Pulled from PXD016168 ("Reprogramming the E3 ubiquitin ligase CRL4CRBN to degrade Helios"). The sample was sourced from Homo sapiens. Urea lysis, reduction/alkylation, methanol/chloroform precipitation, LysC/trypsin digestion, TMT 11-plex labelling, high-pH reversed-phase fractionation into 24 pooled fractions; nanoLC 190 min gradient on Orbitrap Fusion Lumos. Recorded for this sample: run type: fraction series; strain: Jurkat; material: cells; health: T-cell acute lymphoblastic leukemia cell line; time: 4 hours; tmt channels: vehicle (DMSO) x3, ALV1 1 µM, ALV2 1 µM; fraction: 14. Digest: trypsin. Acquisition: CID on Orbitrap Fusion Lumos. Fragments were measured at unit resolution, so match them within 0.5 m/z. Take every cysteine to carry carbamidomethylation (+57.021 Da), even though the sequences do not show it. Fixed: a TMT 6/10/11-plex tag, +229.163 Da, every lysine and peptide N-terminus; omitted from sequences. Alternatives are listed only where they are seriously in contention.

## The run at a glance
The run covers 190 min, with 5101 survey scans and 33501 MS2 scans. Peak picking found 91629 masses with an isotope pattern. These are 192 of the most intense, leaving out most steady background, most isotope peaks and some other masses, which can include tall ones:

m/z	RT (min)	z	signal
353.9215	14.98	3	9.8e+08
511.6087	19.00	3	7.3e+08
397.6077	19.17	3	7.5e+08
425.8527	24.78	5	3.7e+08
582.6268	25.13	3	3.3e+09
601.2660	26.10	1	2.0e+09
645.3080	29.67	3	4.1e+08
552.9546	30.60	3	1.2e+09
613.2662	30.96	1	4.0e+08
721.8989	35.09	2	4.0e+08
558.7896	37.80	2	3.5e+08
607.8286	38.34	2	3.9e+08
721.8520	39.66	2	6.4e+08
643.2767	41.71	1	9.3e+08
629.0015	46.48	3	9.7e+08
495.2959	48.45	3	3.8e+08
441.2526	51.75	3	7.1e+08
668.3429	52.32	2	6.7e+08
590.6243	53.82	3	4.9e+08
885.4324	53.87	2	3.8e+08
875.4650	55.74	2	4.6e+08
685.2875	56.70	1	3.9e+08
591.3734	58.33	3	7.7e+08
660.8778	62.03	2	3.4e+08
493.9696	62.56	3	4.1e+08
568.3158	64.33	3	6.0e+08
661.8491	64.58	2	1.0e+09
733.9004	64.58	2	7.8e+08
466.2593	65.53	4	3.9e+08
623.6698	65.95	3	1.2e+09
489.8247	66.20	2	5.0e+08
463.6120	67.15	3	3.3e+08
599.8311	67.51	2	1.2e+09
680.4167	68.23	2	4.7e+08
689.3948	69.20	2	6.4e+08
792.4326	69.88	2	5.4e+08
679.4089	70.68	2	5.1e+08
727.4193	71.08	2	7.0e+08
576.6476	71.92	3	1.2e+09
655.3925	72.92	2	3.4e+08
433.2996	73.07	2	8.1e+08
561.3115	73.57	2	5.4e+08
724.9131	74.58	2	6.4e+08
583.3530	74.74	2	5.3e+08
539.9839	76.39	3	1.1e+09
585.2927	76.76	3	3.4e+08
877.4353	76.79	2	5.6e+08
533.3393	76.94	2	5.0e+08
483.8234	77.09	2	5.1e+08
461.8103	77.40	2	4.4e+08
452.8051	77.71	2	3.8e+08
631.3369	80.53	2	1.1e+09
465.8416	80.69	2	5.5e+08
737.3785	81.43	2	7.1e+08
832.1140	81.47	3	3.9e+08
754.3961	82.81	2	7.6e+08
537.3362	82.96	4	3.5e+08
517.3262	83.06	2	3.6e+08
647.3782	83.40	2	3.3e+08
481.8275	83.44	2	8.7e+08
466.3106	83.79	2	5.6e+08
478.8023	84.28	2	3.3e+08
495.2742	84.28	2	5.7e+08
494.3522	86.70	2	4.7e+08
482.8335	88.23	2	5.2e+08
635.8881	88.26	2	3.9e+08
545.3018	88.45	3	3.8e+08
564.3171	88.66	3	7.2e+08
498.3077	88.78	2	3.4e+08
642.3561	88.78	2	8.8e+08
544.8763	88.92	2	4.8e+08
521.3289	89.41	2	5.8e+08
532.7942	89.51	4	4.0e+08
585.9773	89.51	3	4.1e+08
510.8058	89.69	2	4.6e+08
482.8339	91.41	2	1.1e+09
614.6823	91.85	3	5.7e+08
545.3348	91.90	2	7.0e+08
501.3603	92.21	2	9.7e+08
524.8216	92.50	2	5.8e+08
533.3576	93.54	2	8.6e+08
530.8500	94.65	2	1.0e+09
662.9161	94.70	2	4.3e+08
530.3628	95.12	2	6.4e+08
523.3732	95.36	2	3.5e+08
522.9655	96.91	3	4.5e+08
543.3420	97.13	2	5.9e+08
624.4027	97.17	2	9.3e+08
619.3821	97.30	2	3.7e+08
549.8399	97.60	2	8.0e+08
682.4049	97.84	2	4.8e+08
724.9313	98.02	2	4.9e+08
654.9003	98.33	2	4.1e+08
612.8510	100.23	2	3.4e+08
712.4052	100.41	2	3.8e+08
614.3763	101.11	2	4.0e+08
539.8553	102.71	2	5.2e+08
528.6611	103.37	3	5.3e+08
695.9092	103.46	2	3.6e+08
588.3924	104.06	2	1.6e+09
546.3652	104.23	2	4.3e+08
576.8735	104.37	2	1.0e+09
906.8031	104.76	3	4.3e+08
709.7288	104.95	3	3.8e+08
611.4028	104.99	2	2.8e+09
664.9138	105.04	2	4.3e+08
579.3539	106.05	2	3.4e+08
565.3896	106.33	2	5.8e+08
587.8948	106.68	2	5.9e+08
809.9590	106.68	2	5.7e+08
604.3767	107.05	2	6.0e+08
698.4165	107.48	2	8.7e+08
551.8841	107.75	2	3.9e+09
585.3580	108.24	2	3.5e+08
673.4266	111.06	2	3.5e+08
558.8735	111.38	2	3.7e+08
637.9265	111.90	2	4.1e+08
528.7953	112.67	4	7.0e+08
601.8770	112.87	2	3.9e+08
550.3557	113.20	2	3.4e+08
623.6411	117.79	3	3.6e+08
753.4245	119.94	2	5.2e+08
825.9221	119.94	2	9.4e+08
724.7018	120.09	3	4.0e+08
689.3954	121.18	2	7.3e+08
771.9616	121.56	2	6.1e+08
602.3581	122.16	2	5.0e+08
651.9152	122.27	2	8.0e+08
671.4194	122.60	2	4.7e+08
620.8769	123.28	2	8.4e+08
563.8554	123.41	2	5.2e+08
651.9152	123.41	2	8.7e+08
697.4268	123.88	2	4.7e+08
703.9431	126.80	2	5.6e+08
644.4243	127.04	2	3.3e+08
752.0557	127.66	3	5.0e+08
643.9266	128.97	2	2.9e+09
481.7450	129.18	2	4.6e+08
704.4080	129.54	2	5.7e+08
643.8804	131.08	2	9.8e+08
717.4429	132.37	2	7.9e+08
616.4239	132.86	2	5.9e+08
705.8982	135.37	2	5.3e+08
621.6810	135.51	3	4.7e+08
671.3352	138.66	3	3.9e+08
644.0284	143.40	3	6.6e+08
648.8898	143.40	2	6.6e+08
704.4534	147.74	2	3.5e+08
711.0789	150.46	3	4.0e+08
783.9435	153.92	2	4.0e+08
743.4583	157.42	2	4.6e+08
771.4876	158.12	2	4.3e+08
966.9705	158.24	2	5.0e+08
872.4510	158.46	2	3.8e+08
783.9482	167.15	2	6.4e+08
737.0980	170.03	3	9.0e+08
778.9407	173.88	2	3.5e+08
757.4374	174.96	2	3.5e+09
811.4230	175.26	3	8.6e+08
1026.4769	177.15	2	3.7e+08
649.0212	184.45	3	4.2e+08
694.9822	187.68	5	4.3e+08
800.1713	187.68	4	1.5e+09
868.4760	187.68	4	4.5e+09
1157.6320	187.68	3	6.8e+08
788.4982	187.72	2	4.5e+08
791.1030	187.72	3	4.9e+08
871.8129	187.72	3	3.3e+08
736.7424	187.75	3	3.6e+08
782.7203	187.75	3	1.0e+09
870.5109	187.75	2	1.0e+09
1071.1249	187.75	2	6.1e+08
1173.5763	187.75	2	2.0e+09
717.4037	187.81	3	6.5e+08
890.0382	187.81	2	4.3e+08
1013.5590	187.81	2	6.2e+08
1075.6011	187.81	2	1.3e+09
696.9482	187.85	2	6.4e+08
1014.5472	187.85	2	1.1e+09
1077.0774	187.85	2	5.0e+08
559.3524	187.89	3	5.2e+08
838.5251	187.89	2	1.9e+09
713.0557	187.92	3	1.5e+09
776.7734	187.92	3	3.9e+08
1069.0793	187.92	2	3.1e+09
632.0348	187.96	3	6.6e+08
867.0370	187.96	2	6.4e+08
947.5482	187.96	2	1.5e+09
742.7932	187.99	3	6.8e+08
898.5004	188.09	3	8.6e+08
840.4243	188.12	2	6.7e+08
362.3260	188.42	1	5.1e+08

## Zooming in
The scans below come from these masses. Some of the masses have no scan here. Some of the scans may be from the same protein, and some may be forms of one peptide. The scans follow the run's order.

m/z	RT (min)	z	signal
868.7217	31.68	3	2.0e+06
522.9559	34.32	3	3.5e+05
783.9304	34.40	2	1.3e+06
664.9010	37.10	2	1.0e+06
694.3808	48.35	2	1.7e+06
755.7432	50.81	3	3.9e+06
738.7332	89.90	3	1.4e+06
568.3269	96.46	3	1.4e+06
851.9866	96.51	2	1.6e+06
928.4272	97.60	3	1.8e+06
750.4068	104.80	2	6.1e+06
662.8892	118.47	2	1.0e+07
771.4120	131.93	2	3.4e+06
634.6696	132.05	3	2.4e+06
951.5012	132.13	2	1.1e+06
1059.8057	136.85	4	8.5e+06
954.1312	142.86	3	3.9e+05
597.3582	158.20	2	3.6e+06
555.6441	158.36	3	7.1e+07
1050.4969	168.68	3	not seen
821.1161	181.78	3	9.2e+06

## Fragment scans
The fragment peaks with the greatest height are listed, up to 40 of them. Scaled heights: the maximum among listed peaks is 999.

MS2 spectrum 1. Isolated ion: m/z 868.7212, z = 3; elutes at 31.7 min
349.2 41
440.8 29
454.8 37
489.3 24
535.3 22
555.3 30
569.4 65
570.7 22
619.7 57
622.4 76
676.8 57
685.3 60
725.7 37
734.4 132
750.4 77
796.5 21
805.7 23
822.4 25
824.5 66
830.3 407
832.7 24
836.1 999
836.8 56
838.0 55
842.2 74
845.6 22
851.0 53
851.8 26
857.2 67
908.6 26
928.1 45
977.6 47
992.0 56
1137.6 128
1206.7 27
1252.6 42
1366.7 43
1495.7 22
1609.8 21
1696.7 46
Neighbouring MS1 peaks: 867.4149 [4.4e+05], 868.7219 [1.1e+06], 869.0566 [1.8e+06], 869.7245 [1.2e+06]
Likeliest peptide: RNS(+79.97)QISNENDCNLQSCSLR, highly likely
Assignments:
m/z 535.3: y4
m/z 622.4: y5
m/z 750.4: y6
m/z 1137.6: y9
m/z 1252.6: y10
m/z 1366.7: y11
m/z 1495.7: y12
m/z 1696.7: y14
m/z 908.6: b5
m/z 454.8: b5++
m/z 555.3: b7++
m/z 676.8: b9++
m/z 734.4: b10++
m/z 928.1: b13++
m/z 992.0: b14++
m/z 796.5: y13-H2O++
m/z 349.2: b4-H3PO4++
m/z 570.7: b8-H3PO4++
m/z 685.3: b10-H3PO4++
m/z 822.4: b12-H3PO4++
m/z 1206.7: b18-H2O++
m/z 836.1: prec-H3PO4+++

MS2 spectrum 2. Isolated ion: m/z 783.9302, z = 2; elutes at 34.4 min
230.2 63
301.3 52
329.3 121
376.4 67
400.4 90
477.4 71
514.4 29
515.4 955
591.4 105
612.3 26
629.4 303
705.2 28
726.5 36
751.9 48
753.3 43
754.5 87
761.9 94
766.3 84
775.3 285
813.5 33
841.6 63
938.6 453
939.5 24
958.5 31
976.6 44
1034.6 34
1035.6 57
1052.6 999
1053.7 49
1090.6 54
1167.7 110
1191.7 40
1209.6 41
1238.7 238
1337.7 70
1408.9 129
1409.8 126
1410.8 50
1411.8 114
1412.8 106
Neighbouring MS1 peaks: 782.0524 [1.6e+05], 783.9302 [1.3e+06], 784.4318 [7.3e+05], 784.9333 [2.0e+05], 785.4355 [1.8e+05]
Likeliest peptide: VADNPSYNTK, almost certain
Assignments:
m/z 376.4: y1
m/z 477.4: y2
m/z 591.4: y3
m/z 754.5: y4
m/z 841.6: y5
m/z 938.6: y6
m/z 1052.6: y7
m/z 1167.7: y8
m/z 1238.7: y9
m/z 329.3: b1
m/z 400.4: b2
m/z 515.4: b3
m/z 629.4: b4
m/z 726.5: b5
m/z 813.5: b6
m/z 976.6: b7
m/z 1090.6: b8
m/z 1191.7: b9
m/z 1034.6: y7-H2O
m/z 1035.6: y7-NH3
m/z 612.3: b4-NH3
m/z 958.5: b7-H2O
m/z 301.3: a1
m/z 775.3: prec-H2O++
m/z 939.5: y6 13C
m/z 1053.7: y7 13C

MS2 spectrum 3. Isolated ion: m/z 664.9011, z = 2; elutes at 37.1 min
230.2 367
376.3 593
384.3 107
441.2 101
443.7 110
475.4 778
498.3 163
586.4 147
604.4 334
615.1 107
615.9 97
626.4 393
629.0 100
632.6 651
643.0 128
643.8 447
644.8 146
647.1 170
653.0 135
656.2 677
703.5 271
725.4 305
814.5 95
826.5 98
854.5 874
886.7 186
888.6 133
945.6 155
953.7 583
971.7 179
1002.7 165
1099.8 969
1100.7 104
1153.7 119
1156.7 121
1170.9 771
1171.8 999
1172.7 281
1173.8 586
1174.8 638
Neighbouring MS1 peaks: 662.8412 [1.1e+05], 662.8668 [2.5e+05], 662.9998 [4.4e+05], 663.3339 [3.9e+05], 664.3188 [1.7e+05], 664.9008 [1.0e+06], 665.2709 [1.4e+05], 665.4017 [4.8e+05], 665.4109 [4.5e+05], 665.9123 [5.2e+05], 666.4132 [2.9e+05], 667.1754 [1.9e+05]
Likeliest peptide: PGGGQVEVK, almost certain
Assignments:
m/z 376.3: y1
m/z 475.4: y2
m/z 604.4: y3
m/z 703.5: y4
m/z 888.6: y6
m/z 945.6: y7
m/z 1002.7: y8
m/z 384.3: b2
m/z 441.2: b3
m/z 498.3: b4
m/z 626.4: b5
m/z 725.4: b6
m/z 854.5: b7
m/z 953.7: b8
m/z 586.4: y3-H2O
m/z 814.5: y5-NH3
m/z 826.5: a7
m/z 656.2: prec-H2O++

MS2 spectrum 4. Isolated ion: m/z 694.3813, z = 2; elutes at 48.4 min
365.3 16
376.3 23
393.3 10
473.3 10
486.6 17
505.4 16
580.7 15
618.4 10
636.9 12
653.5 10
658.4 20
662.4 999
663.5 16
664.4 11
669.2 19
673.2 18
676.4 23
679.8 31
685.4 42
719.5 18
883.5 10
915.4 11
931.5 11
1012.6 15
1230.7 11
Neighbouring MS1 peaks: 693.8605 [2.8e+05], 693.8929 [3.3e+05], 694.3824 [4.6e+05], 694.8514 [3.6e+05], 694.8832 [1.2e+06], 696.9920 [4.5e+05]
Likeliest peptide: YM(+15.99)ETIEK, highly likely
Assignments:
m/z 376.3: y1
m/z 505.4: y2
m/z 618.4: y3
m/z 883.5: b5
m/z 1012.6: b6
m/z 685.4: prec-H2O++

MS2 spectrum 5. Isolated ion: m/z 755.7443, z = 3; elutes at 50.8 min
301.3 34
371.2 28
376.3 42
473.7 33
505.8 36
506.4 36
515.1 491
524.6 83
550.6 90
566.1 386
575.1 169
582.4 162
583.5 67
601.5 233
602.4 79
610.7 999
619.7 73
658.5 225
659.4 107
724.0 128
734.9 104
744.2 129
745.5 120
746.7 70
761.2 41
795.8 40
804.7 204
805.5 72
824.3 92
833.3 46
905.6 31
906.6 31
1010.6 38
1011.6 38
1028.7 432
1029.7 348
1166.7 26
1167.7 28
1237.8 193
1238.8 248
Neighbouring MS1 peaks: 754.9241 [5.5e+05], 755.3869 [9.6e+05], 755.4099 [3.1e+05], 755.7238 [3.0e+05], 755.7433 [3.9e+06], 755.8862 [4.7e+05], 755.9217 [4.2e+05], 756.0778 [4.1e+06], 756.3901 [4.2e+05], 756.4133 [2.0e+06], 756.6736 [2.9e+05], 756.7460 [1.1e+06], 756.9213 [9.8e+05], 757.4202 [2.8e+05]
Likeliest peptide: PSPAPPSTTTAPDASGPQK, highly likely
Assignments:
m/z 376.3: y1
m/z 601.5: y3
m/z 301.3: y3++
m/z 658.5: y4
m/z 745.5: y5
m/z 1028.7: y8
m/z 515.1: y8++
m/z 550.6: y9++
m/z 582.4: b4
m/z 1166.7: b10
m/z 1237.8: b11
m/z 619.7: b11++
m/z 761.2: b14++
m/z 804.7: b15++
m/z 1010.6: y8-H2O
m/z 524.6: b9-H2O++
m/z 575.1: b10-H2O++
m/z 610.7: b11-H2O++
m/z 602.4: y3 13C
m/z 659.4: y4 13C
m/z 746.7: y5 13C
m/z 1029.7: y8 13C

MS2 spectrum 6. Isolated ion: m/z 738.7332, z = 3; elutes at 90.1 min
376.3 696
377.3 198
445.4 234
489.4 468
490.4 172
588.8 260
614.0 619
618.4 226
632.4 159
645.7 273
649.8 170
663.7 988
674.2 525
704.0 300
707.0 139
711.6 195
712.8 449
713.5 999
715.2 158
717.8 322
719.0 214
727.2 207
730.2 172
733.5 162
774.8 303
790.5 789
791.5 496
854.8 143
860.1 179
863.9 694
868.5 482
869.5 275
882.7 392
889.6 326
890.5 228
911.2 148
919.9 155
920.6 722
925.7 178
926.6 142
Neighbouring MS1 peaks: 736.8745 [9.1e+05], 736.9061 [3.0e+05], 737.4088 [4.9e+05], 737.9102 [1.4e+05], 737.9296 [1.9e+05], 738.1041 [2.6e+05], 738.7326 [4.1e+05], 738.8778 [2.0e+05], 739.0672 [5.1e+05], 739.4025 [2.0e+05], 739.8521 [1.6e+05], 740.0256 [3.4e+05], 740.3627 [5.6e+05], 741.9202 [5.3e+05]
Likeliest peptide: TGGPPTQGPGM(+15.99)VVGDELK, almost certain
Assignments:
m/z 376.3: y1
m/z 489.4: y2
m/z 618.4: y3
m/z 733.5: y4
m/z 790.5: y5
m/z 889.6: y6
m/z 645.7: y10++
m/z 674.2: y11++
m/z 868.5: b7
m/z 925.7: b8
m/z 614.0: b11++
m/z 663.7: b12++
m/z 712.8: b13++
m/z 863.9: b16++
m/z 919.9: b17++
m/z 704.0: b13-H2O++
m/z 911.2: b17-H2O++
m/z 445.4: b3 or y6++
m/z 377.3: y1 13C
m/z 490.4: y2 13C
m/z 791.5: y5 13C
m/z 869.5: b7 13C
m/z 890.5: y6 13C

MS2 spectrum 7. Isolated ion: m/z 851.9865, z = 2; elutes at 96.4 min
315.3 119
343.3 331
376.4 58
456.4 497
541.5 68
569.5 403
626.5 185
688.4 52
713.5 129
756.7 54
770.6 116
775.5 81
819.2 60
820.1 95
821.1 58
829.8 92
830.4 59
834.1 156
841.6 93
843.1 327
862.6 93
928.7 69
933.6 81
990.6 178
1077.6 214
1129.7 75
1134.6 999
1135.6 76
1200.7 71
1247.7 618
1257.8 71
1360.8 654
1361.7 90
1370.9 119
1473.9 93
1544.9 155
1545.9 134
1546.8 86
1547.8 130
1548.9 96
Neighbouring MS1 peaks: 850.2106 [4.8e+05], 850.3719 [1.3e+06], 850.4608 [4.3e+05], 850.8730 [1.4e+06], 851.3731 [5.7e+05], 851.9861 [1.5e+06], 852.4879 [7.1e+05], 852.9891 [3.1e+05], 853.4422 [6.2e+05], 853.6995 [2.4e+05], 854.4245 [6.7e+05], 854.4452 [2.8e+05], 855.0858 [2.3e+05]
Likeliest peptide: ILLGSGASSNAGLTGR, almost certain
Assignments:
m/z 688.4: y7
m/z 775.5: y8
m/z 862.6: y9
m/z 933.6: y10
m/z 990.6: y11
m/z 1077.6: y12
m/z 1134.6: y13
m/z 1247.7: y14
m/z 1360.8: y15
m/z 343.3: b1
m/z 456.4: b2
m/z 569.5: b3
m/z 626.5: b4
m/z 713.5: b5
m/z 770.6: b6
m/z 841.6: b7
m/z 928.7: b8
m/z 1129.7: b10
m/z 1200.7: b11
m/z 1257.8: b12
m/z 1370.9: b13
m/z 541.5: a3
m/z 315.3: a1 or y3-H2O
m/z 843.1: prec-H2O++
m/z 1135.6: y13 13C
m/z 1361.7: y15 13C

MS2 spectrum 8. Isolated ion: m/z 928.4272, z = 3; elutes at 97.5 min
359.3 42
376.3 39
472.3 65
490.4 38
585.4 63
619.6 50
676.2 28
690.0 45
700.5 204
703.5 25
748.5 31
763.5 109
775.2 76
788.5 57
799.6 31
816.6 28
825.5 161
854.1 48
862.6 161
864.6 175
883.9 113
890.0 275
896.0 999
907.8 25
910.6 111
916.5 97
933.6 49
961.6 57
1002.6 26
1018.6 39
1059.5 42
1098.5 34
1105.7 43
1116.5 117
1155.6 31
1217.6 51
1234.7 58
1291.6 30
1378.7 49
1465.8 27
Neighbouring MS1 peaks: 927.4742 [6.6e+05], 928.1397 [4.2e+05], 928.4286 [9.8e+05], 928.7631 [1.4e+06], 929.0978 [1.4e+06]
Likeliest peptide: ADFTVVAGDEGSSTTGGSS(+79.97)EENK, about even / ADFTVVAGDEGSSTTGGS(+79.97)SEENK, about even
Assignments (top candidate):
m/z 376.3: y1
m/z 490.4: y2
m/z 619.6: y3
m/z 748.5: y4
m/z 1002.6: y6
m/z 1059.5: y7
m/z 1116.5: y8
m/z 1217.6: y9
m/z 703.5: y11++
m/z 763.5: b5
m/z 862.6: b6
m/z 933.6: b7
m/z 1105.7: b9
m/z 1234.7: b10
m/z 1291.6: b11
m/z 1378.7: b12
m/z 690.0: b12++
m/z 1465.8: b13
m/z 359.3: y1-NH3
m/z 472.3: y2-H2O
m/z 825.5: b15-H2O++
m/z 854.1: b16-H2O++
m/z 1155.6: b22-H3PO4++
m/z 896.0: prec-H3PO4+++

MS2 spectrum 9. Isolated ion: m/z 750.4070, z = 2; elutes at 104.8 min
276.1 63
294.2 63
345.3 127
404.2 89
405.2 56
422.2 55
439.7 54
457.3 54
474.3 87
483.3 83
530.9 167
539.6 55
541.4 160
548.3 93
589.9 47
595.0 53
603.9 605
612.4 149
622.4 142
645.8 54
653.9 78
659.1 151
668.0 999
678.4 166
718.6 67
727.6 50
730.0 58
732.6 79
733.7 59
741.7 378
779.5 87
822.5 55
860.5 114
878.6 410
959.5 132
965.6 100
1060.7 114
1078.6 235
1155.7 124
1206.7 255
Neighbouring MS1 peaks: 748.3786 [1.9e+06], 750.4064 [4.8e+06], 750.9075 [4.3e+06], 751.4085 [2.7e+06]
Likeliest peptide: DPVHTVSLQQF, almost certain
Assignments:
m/z 294.2: y2
m/z 422.2: y3
m/z 622.4: y5
m/z 822.5: y7
m/z 959.5: y8
m/z 1155.7: y10
m/z 345.3: b1
m/z 541.4: b3
m/z 678.4: b4
m/z 779.5: b5
m/z 878.6: b6
m/z 965.6: b7
m/z 483.3: b7++
m/z 1078.6: b8
m/z 1206.7: b9
m/z 603.9: b9++
m/z 668.0: b10++
m/z 276.1: y2-H2O
m/z 404.2: y3-H2O
m/z 860.5: b6-H2O
m/z 1060.7: b8-H2O
m/z 741.7: prec-H2O++

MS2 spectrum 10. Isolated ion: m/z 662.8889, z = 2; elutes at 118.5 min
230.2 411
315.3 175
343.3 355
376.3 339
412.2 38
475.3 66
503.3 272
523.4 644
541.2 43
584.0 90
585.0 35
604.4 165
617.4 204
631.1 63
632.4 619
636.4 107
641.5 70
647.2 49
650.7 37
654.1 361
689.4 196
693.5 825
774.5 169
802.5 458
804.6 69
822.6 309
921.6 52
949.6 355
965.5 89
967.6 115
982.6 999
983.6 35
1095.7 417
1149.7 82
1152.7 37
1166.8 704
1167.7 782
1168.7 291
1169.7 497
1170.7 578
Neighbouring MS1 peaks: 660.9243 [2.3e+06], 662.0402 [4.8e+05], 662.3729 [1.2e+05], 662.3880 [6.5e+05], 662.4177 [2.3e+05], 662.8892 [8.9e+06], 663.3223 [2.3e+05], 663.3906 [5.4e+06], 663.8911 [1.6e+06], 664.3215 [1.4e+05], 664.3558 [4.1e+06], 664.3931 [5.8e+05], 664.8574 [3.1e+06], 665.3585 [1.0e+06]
Likeliest peptide: LCEGIFK, almost certain
Assignments:
m/z 376.3: y1
m/z 523.4: y2
m/z 636.4: y3
m/z 693.5: y4
m/z 822.6: y5
m/z 982.6: y6
m/z 343.3: b1
m/z 503.3: b2
m/z 632.4: b3
m/z 689.4: b4
m/z 802.5: b5
m/z 949.6: b6
m/z 804.6: y5-H2O
m/z 965.5: y6-NH3
m/z 315.3: a1
m/z 475.3: a2
m/z 604.4: a3
m/z 774.5: a5
m/z 921.6: a6
m/z 654.1: prec-H2O++
m/z 983.6: y6 13C

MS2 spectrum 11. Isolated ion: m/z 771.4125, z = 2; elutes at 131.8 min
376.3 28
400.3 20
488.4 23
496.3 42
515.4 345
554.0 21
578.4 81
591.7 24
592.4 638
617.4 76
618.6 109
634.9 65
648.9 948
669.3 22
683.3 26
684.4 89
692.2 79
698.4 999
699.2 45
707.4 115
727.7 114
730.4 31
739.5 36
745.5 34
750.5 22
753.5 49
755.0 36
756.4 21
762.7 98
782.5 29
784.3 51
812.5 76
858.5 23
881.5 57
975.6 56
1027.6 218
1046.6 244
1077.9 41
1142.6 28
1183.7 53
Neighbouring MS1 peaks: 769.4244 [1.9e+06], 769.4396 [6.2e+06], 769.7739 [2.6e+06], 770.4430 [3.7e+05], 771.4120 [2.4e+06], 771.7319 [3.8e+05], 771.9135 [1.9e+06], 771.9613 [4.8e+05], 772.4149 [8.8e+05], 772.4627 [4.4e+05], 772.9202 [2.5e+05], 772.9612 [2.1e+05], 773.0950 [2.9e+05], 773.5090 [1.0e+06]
Likeliest peptide: LGDPAEYAHLVQ, almost certain
Assignments:
m/z 496.3: y4
m/z 730.4: y6
m/z 1027.6: y9
m/z 1142.6: y10
m/z 400.3: b2
m/z 515.4: b3
m/z 812.5: b6
m/z 975.6: b7
m/z 1046.6: b8
m/z 1183.7: b9
m/z 592.4: b9++
m/z 648.9: b10++
m/z 698.4: b11++
m/z 762.7: prec-H2O++

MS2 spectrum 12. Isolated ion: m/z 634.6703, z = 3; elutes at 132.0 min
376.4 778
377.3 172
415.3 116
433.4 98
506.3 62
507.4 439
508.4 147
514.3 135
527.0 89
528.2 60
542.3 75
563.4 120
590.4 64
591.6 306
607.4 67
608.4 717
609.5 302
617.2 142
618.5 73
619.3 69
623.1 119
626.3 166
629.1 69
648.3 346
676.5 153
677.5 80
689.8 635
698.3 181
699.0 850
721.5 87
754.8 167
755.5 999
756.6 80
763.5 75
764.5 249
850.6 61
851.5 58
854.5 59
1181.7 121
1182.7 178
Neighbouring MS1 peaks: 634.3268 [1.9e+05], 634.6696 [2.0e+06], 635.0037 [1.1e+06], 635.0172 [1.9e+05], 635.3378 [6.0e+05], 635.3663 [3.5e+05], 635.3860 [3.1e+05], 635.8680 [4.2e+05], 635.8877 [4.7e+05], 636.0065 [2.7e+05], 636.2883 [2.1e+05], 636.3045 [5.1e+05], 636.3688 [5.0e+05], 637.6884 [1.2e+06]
Likeliest peptide: FGEISSSDEITMK, almost certain
Assignments:
m/z 376.4: y1
m/z 507.4: y2
m/z 608.4: y3
m/z 721.5: y4
m/z 563.4: b3
m/z 676.5: b4
m/z 763.5: b5
m/z 1181.7: b9
m/z 591.6: b9++
m/z 648.3: b10++
m/z 698.3: b11++
m/z 590.4: y3-H2O
m/z 527.0: y7++ or b8++
m/z 629.1: prec-H2O+++
m/z 508.4: y2 13C
m/z 609.5: y3 13C
m/z 677.5: b4 13C

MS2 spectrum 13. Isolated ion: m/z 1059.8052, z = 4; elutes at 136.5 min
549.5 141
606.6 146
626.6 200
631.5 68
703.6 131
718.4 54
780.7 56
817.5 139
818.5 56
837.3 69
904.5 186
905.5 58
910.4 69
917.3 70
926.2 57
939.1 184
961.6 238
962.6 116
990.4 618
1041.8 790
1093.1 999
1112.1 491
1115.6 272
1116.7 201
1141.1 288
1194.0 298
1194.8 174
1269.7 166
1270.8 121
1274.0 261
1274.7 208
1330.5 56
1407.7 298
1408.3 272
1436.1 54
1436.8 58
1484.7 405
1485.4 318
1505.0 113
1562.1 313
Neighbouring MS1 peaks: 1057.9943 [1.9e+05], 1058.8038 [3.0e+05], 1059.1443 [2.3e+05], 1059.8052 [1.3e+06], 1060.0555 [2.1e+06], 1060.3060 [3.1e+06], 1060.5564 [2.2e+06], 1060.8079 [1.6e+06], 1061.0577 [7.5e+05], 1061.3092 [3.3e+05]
Likeliest peptide: SQSVSVSGPGPGPGPGLCPGPNVLLNQQNPPAPQPQHLAR, highly likely
Assignments:
m/z 606.6: y11++
m/z 1194.0: y22++
m/z 1274.0: y23++
m/z 1330.5: y24++
m/z 1407.7: y26++
m/z 1436.1: y27++
m/z 1484.7: y28++
m/z 631.5: b4
m/z 718.4: b5
m/z 817.5: b6
m/z 904.5: b7
m/z 961.6: b8
m/z 1115.6: b10
m/z 1269.7: b12
m/z 926.2: b18++
m/z 1562.1: b30++
m/z 1436.8: y13-NH3
m/z 818.5: b6 13C
m/z 905.5: b7 13C
m/z 962.6: b8 13C
m/z 1270.8: b12 13C

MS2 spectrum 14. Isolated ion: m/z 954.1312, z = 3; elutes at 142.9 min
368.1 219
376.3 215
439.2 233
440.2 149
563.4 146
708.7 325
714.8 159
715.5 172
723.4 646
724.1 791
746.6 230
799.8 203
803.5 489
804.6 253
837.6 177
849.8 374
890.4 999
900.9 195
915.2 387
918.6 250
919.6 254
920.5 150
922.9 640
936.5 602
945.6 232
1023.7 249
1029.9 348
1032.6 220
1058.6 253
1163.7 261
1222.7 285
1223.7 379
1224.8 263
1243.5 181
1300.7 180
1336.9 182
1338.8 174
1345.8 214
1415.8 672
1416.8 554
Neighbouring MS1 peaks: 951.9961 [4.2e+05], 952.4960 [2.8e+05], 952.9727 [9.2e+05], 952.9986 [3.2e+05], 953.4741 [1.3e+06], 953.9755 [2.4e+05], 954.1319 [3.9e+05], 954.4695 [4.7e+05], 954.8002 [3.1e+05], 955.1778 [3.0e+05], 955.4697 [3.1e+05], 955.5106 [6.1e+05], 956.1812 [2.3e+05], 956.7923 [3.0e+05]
Likeliest peptide: LHDELWYNDPGQMNDGPLCK, almost certain
Assignments:
m/z 376.3: y1
m/z 746.6: y4
m/z 803.5: y5
m/z 918.6: y6
m/z 1032.6: y7
m/z 1163.7: y8
m/z 723.4: y11++
m/z 919.6: y14++
m/z 837.6: b5
m/z 1023.7: b6
m/z 1300.7: b8
m/z 1415.8: b9
m/z 708.7: b9++
m/z 849.8: b12++
m/z 915.2: b13++
m/z 1029.9: b15++
m/z 1243.5: b19++
m/z 804.6: y5 13C
m/z 1416.8: b9 13C

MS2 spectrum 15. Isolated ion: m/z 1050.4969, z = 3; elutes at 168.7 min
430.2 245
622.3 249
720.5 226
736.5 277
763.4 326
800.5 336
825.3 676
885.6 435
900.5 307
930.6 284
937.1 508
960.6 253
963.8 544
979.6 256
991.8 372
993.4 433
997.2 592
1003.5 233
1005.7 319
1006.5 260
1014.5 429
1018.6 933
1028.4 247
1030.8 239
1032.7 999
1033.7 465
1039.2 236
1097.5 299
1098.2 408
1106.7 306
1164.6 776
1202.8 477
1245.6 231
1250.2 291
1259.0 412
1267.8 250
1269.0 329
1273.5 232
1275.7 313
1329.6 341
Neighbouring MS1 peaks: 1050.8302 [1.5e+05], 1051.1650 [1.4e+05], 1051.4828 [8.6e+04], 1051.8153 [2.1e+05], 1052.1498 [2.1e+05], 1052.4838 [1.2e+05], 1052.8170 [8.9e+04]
Likeliest peptide: VTAEDFVHDVEQSADISQNDVEETSR, highly likely
Assignments:
m/z 720.5: y6
m/z 1164.6: y10
m/z 430.2: b2
m/z 622.3: b9++
m/z 736.5: b11++
m/z 800.5: b12++
m/z 937.1: b15++
m/z 993.4: b16++
m/z 1329.6: b22++
m/z 1028.4: b17-NH3++ or b17-H2O++

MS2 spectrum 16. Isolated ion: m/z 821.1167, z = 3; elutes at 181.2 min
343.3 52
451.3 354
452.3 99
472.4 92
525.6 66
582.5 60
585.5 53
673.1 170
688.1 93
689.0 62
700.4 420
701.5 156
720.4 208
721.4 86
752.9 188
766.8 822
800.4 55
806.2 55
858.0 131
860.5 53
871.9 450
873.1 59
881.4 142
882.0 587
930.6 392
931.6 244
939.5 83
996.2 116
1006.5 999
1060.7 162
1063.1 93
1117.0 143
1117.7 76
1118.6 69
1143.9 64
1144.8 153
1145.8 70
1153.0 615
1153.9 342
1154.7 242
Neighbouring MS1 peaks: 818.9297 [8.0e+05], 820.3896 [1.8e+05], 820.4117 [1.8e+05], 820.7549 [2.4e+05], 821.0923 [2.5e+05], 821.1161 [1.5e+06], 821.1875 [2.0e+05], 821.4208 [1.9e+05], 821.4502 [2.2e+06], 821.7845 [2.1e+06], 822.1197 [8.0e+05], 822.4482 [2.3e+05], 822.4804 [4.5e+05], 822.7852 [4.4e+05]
Likeliest peptide: LELDCWAGKPIPGDLYR, almost certain
Assignments:
m/z 451.3: y3
m/z 720.4: y6
m/z 930.6: y8
m/z 673.1: y10++
m/z 881.4: y13++
m/z 343.3: b1
m/z 472.4: b2
m/z 585.5: b3
m/z 700.4: b4
m/z 860.5: b5
m/z 1117.7: b7
m/z 766.8: b9++
m/z 871.9: b11++
m/z 1006.5: b14++
m/z 1063.1: b15++
m/z 806.2: b10-H2O++
m/z 452.3: y3 13C
m/z 701.5: b4 13C
m/z 721.4: y6 13C
m/z 931.6: y8 13C

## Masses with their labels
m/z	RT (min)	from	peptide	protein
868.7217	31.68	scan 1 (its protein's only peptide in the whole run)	RNS(+79.97)QISNENDCNLQSCSLR	RMI1 (rests on one peptide)
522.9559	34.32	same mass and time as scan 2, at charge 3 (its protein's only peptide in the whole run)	VADNPSYNTK	LIG3 (rests on one peptide)
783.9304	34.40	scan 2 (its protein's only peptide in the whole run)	VADNPSYNTK	LIG3 (rests on one peptide)
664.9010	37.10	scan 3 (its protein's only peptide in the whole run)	PGGGQVEVK	MAPT (rests on one peptide)
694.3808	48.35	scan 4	YM(+15.99)ETIEK	PPP1R21
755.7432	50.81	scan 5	PSPAPPSTTTAPDASGPQK	PEX19
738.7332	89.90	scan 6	TGGPPTQGPGM(+15.99)VVGDELK	SEC23B
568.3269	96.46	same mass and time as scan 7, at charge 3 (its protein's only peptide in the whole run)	ILLGSGASSNAGLTGR	TRIM46 (rests on one peptide)
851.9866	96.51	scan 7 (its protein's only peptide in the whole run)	ILLGSGASSNAGLTGR	TRIM46 (rests on one peptide)
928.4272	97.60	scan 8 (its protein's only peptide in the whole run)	ADFTVVAGDEGSSTTGGSS(+79.97)EENK (site uncertain)	LIG3 (rests on one peptide)
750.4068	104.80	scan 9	DPVHTVSLQQF	IPO11
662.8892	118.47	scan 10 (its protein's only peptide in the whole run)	LCEGIFK	RIC8B (rests on one peptide)
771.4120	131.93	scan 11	LGDPAEYAHLVQ	HSD17B10
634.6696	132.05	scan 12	FGEISSSDEITMK	DOP1B
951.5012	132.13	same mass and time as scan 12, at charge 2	FGEISSSDEITMK	DOP1B
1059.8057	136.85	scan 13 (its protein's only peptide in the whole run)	SQSVSVSGPGPGPGPGLCPGPNVLLNQQNPPAPQPQHLAR	CSTF2T (rests on one peptide)
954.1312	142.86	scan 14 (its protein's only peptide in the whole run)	LHDELWYNDPGQMNDGPLCK	DROSHA (rests on one peptide)
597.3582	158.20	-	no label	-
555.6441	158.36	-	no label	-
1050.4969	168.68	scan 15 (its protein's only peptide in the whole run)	VTAEDFVHDVEQSADISQNDVEETSR	ZNF462 (rests on one peptide)
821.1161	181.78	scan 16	LELDCWAGKPIPGDLYR	ASH2L

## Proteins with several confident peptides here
- Scans 2 and 8: 2 peptides of DNA ligase 3 (LIG3, P49916). These scans cover residues 273-282 and 836-858 of its 1009 residues.